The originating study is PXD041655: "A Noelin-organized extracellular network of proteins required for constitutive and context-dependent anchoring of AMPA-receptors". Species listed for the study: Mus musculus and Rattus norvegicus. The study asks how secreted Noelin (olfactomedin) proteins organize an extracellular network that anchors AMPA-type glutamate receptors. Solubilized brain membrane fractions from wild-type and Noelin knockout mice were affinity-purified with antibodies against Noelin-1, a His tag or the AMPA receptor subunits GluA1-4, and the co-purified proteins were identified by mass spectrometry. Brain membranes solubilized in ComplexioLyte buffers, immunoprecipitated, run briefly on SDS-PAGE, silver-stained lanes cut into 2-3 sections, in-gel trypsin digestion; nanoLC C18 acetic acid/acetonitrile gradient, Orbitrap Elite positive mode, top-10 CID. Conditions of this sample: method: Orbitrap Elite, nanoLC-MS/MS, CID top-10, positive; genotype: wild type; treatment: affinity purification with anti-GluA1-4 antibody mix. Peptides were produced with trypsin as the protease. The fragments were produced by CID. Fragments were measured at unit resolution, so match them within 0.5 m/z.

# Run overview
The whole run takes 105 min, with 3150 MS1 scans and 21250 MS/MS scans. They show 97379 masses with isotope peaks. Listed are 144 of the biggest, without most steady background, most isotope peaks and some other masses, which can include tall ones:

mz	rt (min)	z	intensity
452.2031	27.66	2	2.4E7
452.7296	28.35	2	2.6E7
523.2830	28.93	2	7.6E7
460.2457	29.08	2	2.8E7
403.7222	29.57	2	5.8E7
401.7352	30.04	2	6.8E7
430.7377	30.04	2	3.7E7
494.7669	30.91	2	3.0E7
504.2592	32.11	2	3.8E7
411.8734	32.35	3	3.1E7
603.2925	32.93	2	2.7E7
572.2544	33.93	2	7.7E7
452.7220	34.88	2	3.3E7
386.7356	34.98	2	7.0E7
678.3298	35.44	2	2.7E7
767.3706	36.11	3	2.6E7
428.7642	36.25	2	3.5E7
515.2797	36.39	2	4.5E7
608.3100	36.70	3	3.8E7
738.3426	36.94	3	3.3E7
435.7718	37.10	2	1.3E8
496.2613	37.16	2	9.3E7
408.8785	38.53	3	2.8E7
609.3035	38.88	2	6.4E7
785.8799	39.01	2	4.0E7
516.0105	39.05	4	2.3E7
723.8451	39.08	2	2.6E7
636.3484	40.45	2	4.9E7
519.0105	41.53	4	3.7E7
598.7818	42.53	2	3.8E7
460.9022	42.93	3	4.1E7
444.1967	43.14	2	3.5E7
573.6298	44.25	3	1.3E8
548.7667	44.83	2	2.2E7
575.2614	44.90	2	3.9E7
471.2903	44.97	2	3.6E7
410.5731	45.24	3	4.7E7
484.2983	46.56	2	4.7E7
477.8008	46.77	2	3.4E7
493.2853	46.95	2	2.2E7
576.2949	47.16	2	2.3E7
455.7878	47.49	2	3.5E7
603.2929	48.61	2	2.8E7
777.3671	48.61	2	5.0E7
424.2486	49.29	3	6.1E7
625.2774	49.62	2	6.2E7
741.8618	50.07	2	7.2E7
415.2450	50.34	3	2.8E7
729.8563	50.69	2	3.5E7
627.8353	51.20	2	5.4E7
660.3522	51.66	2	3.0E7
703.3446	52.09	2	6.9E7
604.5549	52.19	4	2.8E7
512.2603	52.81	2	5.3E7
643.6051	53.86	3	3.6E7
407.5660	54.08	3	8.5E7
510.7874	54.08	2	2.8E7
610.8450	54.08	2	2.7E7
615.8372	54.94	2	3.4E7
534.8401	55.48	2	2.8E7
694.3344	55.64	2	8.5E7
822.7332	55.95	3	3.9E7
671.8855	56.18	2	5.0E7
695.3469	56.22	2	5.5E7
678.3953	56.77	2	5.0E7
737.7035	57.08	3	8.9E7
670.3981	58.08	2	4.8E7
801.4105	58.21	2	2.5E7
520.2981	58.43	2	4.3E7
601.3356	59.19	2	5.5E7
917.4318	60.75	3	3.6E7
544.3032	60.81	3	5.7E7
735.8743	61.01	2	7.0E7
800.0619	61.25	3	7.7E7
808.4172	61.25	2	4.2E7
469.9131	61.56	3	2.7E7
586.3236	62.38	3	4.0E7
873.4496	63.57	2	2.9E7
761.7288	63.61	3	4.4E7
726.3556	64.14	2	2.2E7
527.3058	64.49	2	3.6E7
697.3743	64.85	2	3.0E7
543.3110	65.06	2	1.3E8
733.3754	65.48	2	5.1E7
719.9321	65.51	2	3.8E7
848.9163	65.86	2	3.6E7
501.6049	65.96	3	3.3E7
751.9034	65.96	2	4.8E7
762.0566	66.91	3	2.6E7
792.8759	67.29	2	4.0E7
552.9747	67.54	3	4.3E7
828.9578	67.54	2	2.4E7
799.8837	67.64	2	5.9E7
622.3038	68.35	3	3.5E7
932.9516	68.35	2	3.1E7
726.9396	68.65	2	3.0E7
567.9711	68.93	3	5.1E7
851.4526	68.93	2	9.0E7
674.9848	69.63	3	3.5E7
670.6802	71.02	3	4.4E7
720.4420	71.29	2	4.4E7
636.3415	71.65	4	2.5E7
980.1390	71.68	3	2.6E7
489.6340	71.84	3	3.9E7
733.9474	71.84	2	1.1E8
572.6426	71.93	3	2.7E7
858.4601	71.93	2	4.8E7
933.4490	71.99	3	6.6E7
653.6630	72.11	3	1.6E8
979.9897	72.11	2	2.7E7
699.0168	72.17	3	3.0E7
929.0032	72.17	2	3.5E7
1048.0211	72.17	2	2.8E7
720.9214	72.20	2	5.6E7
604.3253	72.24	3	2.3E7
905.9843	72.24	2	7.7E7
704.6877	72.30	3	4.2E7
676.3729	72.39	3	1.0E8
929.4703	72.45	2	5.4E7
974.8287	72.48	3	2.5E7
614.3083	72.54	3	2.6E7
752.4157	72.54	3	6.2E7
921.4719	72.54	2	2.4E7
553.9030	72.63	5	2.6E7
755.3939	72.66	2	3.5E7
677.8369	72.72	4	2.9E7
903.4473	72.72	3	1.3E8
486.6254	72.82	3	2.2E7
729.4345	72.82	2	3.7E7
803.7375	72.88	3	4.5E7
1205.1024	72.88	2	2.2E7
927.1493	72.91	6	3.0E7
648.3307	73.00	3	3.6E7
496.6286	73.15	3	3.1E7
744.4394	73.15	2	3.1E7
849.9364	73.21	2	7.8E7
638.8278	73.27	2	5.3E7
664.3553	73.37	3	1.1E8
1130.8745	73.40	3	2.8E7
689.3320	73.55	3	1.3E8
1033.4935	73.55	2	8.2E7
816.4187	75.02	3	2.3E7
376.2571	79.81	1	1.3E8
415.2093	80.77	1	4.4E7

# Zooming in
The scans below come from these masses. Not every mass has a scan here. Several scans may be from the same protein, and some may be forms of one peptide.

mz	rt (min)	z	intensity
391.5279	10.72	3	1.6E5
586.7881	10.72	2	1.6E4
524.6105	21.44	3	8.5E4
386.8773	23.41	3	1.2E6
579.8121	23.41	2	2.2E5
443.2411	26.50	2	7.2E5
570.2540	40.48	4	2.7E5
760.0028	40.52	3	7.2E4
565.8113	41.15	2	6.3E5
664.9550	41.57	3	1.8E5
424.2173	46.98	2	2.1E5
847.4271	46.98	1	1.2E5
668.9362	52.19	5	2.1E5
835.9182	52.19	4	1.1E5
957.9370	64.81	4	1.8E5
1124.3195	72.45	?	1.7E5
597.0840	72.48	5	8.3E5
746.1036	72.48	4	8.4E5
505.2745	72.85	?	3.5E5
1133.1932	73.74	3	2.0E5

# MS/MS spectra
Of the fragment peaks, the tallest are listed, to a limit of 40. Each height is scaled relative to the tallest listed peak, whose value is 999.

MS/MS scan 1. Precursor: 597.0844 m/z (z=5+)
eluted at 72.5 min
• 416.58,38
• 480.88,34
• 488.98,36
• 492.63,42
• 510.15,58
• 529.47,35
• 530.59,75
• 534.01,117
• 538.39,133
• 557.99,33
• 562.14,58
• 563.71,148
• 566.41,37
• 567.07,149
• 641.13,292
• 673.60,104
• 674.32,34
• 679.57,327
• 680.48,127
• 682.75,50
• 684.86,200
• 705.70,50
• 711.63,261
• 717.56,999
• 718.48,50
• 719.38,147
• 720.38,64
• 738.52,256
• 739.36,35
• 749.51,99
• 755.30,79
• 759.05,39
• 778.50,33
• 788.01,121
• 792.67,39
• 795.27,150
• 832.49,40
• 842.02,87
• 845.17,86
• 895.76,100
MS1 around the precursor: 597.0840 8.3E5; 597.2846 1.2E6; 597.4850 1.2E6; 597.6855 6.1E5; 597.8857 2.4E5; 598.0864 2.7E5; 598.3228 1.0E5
Match: FVVLEMINDMTNVEDEHLQHQFHR [0.90]
Protein: Adenylate cyclase type 8 (Adcy8, P97490)
Identified fragments: 738.52: y11^2 | 788.01: y12^2 | 845.17: y13^2 | 563.71: y13^3 | 895.76: y14^2 | 641.13: y15^3 | 679.57: y16^3 | 717.56: y17^3 | 719.38: b6 | 832.49: b7 | 842.02: y20^3 or b21^3 | 720.38: b6 isotope

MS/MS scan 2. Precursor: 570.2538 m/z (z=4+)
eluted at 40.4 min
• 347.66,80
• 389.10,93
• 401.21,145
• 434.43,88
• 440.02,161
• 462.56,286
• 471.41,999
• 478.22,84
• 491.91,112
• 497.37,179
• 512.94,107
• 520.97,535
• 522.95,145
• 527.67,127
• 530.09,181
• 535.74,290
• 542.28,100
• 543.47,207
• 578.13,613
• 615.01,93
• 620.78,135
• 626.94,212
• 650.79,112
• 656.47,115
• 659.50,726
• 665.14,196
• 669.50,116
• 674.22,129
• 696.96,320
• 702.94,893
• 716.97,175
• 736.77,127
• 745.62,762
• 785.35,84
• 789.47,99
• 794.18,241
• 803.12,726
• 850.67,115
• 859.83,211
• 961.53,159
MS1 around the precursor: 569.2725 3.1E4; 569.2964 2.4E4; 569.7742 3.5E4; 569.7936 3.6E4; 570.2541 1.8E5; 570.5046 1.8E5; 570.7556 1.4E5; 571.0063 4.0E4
Match: ATLDC(cam)LN(deam)GDYNVEEGHGKER [0.90]
Protein: Adenylate cyclase type 8 (Adcy8, P97490)
Identified fragments: 471.41: y8^2 | 520.97: y9^2 | 578.13: y10^2 | 659.50: y11^2 | 716.97: y12^2 | 745.62: y13^2 | 803.12: y14^2 | 535.74: y14^3 | 859.83: y15^2 | 626.94: y16^3 | 702.94: y18^3 | 401.21: b4 | 674.22: b6 | 961.53: b9 | 669.50: b12^2 | 789.47: b7 or b14-18^2

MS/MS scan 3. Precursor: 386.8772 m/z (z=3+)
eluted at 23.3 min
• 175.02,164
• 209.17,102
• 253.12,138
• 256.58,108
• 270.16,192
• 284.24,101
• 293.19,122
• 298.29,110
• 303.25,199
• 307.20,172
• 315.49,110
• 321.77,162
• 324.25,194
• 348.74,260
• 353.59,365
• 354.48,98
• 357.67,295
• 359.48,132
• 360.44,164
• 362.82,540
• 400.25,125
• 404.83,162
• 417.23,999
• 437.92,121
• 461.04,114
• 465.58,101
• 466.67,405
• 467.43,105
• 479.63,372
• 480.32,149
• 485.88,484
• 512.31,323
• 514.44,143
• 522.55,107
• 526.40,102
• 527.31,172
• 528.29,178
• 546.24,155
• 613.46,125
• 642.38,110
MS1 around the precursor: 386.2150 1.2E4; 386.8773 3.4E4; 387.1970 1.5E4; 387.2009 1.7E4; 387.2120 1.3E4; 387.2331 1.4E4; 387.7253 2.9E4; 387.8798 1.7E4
Match: LRLETENQR [0.99]
Protein: Adenylate cyclase type 8 (Adcy8, P97490)
Identified fragments: 175.02: y1 | 303.25: y2 | 417.23: y3 | 546.24: y4 | 324.25: y5^2 | 270.16: b2 | 512.31: b4 | 256.58: b4^2 | 613.46: b5 | 307.20: b5^2 | 253.12: b2-17 | 298.29: b5-18^2 | 362.82: b6-18^2

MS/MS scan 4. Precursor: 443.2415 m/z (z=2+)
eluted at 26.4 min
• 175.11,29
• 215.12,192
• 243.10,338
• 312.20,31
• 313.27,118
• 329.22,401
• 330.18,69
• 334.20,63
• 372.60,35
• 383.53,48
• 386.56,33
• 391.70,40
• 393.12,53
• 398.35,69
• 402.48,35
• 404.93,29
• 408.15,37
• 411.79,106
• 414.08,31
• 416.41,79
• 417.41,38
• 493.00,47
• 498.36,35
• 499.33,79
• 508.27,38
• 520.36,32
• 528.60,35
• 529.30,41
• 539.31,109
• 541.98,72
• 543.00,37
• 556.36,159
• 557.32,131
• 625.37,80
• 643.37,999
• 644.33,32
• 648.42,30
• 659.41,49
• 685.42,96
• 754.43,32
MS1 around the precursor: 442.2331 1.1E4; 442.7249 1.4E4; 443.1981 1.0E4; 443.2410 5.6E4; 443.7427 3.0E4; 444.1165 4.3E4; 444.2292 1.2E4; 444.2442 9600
Match: LESGGIPGR [0.99]
Protein: Adenylate cyclase type 8 (Adcy8, P97490)
Identified fragments: 175.11: y1 | 329.22: y3 | 499.33: y5 | 556.36: y6 | 643.37: y7 | 243.10: b2 | 330.18: b3 | 557.32: b6 | 625.37: y7-18 | 313.27: y7-18^2 | 754.43: y8-18 | 529.30: a6 | 215.12: a2 or y2-17 | 539.31: b6-18 or y6-17 | 644.33: y7 isotope

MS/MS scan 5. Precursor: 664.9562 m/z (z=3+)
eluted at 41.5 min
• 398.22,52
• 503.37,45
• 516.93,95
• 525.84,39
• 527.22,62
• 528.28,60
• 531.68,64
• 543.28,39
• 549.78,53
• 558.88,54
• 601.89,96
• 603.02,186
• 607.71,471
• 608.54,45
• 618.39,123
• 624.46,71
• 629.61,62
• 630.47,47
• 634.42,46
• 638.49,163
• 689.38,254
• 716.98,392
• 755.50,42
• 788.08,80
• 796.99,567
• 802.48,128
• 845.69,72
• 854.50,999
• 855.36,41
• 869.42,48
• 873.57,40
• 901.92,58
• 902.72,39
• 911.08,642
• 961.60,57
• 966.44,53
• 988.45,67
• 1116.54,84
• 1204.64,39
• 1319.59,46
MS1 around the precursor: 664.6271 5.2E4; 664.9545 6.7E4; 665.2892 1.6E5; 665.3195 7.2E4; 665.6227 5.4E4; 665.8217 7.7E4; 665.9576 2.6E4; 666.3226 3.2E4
Compared with scan 2, this peptide measures about 285.14 Da lighter. Shifted by that mass, divided by the ion's charge: scan 2's y11^2 to 516.93 (y9^2 here), y13^2 to 603.02 (y11^2 here), y15^2 to 716.98 (y13^2 here), y16^3 to 531.68 (y14^3 here), y18^3 to 607.71 (y16^3 here).
Match: ATLDC(cam)LN(deam)GDYNVEEGHGK [0.85]
Protein: Adenylate cyclase type 8 (Adcy8, P97490)
Identified fragments: 398.22: y4 | 527.22: y5 | 755.50: y7 | 869.42: y8 | 516.93: y9^2 | 1204.64: y11 | 603.02: y11^2 | 716.98: y13^2 | 796.99: y14^2 | 531.68: y14^3 | 854.50: y15^2 | 911.08: y16^2 | 607.71: y16^3 | 638.49: y6-18 | 788.08: y14-18^2 | 901.92: y16-18^2 | 543.28: b5-18

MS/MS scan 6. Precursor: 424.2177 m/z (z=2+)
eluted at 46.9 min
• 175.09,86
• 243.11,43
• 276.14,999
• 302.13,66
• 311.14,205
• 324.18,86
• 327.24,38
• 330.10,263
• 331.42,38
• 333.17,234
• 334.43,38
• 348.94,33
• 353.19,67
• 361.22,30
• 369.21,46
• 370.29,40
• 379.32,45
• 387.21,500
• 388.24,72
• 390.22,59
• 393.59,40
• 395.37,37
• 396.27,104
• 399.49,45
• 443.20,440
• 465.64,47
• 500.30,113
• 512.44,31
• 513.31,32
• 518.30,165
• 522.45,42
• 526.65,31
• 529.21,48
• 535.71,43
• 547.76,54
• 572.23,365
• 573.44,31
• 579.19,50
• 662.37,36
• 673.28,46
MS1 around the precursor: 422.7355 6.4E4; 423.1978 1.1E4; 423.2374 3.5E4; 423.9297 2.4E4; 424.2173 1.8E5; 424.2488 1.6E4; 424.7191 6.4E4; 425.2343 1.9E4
Match: (pyro)-QAFLETR [0.98]
Protein: Adenylate cyclase type 8 (Adcy8, P97490)
Identified fragments: 175.09: y1 | 276.14: y2 | 518.30: y4 | 333.17: y5^2 | 330.10: b3 | 443.20: b4 | 572.23: b5 | 673.28: b6 | 387.21: y3-18 | 500.30: y4-18 | 324.18: y5-18^2 | 302.13: a3

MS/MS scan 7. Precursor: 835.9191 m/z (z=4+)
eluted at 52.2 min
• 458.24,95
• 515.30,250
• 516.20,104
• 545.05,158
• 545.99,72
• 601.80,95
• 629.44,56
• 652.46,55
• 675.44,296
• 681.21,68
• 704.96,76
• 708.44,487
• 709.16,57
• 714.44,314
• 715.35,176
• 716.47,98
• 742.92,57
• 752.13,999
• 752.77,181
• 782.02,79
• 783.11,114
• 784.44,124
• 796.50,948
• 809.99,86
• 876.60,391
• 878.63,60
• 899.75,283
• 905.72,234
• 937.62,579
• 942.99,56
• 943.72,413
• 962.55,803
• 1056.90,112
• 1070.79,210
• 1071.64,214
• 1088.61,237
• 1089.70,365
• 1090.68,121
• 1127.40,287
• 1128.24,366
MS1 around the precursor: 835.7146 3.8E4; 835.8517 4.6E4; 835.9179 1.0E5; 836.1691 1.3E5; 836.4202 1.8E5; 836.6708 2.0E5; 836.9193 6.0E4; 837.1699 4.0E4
Match: KASNPAGSGPNHHAPQLSSDSVLPLYSLGPGER [0.90]
Protein: Adenylate cyclase type 8 (Adcy8, P97490)
Identified fragments: 458.24: y4 | 515.30: y5 | 878.63: y8 | 1088.61: y10 | 545.05: y10^2 | 876.60: b18^2 | 681.21: b21^3 | 1070.79: b22^2 | 714.44: b22^3 | 1127.40: b23^2 | 784.44: b24^3 | 752.13: y14^2 or b23^3 | 1071.64: y10-17 or y32^3 | 516.20: y5 isotope

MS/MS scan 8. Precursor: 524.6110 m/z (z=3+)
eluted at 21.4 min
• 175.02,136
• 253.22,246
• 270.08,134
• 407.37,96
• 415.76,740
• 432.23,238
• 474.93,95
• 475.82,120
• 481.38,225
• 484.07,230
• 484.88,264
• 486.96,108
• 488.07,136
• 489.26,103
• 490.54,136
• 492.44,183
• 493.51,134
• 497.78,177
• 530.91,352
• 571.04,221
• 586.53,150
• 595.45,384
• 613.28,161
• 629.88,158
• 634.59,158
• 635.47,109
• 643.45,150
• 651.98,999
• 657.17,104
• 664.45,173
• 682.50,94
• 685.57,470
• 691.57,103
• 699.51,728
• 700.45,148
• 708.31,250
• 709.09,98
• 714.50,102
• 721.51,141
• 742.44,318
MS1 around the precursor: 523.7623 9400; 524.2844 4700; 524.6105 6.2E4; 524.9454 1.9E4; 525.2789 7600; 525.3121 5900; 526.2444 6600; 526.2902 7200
Compared with scan 3, this peptide measures about 413.20 Da heavier. Shared peaks include scan 3's b2, b5 and y1. Shifted by that mass, divided by the ion's charge: scan 3's y5^2 to 530.91 (y8^2 here).
Match: LRLETENQRQER [0.99]
Protein: Adenylate cyclase type 8 (Adcy8, P97490)
Identified fragments: 175.02: y1 | 432.23: y3 | 415.76: y6^2 | 530.91: y8^2 | 595.45: y9^2 | 651.98: y10^2 | 270.08: b2 | 613.28: b5 | 742.44: b6 | 571.04: b9^2 | 699.51: b11^2 | 253.22: b2-17

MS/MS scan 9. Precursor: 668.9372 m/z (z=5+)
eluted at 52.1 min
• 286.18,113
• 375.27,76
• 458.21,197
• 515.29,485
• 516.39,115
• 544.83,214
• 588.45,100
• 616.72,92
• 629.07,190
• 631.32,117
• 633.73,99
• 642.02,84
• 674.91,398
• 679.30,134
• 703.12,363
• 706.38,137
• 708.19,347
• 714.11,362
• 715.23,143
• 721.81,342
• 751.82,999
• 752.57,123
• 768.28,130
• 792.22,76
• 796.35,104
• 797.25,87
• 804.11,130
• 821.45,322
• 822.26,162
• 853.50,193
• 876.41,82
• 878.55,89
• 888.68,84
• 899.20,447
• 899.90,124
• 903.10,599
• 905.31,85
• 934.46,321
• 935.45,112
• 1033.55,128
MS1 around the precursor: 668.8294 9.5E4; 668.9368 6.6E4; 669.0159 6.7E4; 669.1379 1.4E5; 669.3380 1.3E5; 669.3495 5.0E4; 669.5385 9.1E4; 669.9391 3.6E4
The same neutral mass as scan 7, at another charge and at about the same time. Shared peaks include scan 7's b22^3, y4, y5, y8 and y10^2.
Match: KASNPAGSGPNHHAPQLSSDSVLPLYSLGPGER [0.90]
Protein: Adenylate cyclase type 8 (Adcy8, P97490)
Identified fragments: 458.21: y4 | 515.29: y5 | 878.55: y8 | 544.83: y10^2 | 714.11: b22^3 | 905.31: b27^3 | 286.18: y2-18 | 751.82: b23^3 or y14^2 | 876.41: b18^2 or b26^3 | 516.39: y5 isotope

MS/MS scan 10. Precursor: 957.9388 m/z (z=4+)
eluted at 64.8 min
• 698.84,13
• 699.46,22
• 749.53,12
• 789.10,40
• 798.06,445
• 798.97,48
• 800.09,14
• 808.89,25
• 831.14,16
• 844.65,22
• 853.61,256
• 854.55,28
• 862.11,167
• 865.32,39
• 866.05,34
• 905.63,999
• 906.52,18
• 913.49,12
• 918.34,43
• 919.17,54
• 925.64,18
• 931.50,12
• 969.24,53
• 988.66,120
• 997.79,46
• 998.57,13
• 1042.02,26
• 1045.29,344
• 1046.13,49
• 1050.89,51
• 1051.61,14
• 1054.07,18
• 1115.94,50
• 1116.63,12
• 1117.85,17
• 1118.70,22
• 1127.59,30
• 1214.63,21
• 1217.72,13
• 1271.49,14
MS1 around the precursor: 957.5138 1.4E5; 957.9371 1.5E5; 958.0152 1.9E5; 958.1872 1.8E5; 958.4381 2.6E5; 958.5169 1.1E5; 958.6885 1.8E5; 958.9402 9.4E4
Match: (ac)-MELSDVHC(cam)LSGSEELYTIQPTPPAGDDGSGSRPQR [0.90]
Protein: Adenylate cyclase type 8 (Adcy8, P97490)
Identified fragments: 844.65: y8 | 798.06: y16^2 | 862.11: y17^2 | 969.24: y19^2 | 1050.89: y20^2 | 1127.59: b9 | 1214.63: b10 | 997.79: b17^2 | 988.66: b17-18^2 | 1045.29: b18-18^2

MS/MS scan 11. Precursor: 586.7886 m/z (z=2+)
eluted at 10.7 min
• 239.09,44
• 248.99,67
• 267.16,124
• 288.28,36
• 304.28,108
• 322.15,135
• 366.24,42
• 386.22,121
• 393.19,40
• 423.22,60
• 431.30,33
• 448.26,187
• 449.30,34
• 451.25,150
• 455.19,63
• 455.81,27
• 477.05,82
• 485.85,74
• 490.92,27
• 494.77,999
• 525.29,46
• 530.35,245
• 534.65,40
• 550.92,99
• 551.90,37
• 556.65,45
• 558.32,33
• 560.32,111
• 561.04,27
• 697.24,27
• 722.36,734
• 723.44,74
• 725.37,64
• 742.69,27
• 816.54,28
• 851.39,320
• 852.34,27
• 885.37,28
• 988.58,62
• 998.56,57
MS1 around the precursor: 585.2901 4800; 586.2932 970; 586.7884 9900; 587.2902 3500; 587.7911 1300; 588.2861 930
Match: LAHEHHC(cam)LR [0.99]
Protein: Adenylate cyclase type 8 (Adcy8, P97490)
Identified fragments: 288.28: y2 | 448.26: y3 | 722.36: y5 | 851.39: y6 | 988.58: y7 | 494.77: y7^2 | 530.35: y8^2 | 322.15: b3 | 451.25: b4 | 725.37: b6 | 885.37: b7 | 998.56: b8 | 431.30: y3-17 | 304.28: b3-18 | 423.22: a4 | 560.32: a5 | 449.30: y3 isotope | 723.44: y5 isotope | 852.34: y6 isotope

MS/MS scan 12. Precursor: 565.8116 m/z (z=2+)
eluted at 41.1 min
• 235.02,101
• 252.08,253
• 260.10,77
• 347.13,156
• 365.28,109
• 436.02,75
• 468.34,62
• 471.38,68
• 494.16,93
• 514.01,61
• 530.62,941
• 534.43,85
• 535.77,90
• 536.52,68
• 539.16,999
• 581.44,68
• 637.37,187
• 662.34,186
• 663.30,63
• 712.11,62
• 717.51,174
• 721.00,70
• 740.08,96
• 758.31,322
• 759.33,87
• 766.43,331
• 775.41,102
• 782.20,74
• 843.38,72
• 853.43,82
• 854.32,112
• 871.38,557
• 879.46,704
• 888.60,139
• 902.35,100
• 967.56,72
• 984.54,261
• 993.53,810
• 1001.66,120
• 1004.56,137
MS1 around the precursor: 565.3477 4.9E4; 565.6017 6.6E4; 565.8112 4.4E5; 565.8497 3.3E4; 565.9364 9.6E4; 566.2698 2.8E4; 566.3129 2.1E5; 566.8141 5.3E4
Match: HNIETYLIK [0.99]
Protein: Adenylate cyclase type 8 (Adcy8, P97490)
Identified fragments: 260.10: y2 | 637.37: y5 | 766.43: y6 | 879.46: y7 | 993.53: y8 | 252.08: b2 | 365.28: b3 | 494.16: b4 | 758.31: b6 | 871.38: b7 | 984.54: b8 | 235.02: b2-17 | 347.13: b3-18 | 853.43: b7-18 | 854.32: b7-17 | 967.56: b8-17 | 843.38: a7 | 759.33: b6 isotope

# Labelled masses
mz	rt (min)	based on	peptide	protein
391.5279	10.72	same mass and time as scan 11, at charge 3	LAHEHHC(cam)LR	Adcy8
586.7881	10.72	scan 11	LAHEHHC(cam)LR	Adcy8
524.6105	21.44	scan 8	LRLETENQRQER	Adcy8
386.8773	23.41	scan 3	LRLETENQR	Adcy8
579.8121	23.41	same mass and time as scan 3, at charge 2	LRLETENQR	Adcy8
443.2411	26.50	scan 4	LESGGIPGR	Adcy8
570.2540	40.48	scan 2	ATLDC(cam)LN(deam)GDYNVEEGHGKER	Adcy8
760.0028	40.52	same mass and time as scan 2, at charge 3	ATLDC(cam)LN(deam)GDYNVEEGHGKER	Adcy8
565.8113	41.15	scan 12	HNIETYLIK	Adcy8
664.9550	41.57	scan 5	ATLDC(cam)LN(deam)GDYNVEEGHGK	Adcy8
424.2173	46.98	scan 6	(pyro)-QAFLETR	Adcy8
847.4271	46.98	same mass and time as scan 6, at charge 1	(pyro)-QAFLETR	Adcy8
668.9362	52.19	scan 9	KASNPAGSGPNHHAPQLSSDSVLPLYSLGPGER	Adcy8
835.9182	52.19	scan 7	KASNPAGSGPNHHAPQLSSDSVLPLYSLGPGER	Adcy8
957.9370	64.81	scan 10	(ac)-MELSDVHC(cam)LSGSEELYTIQPTPPAGDDGSGSRPQR	Adcy8
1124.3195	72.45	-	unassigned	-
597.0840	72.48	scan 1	FVVLEMINDMTNVEDEHLQHQFHR	Adcy8
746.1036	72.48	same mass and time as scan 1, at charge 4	FVVLEMINDMTNVEDEHLQHQFHR	Adcy8
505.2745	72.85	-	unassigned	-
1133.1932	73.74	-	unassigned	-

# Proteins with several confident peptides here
- Scans 1, 2, 3, 4, 5, 6, 7, 8, 9, 10, 11 and 12: 11 peptides of Adenylate cyclase type 8 (Adcy8, P97490). These scans cover residues 1-35, 65-97, 346-352, 359-370, 379-402, 447-455, 538-546, 552-571 and 578-586 of its 1249 residues.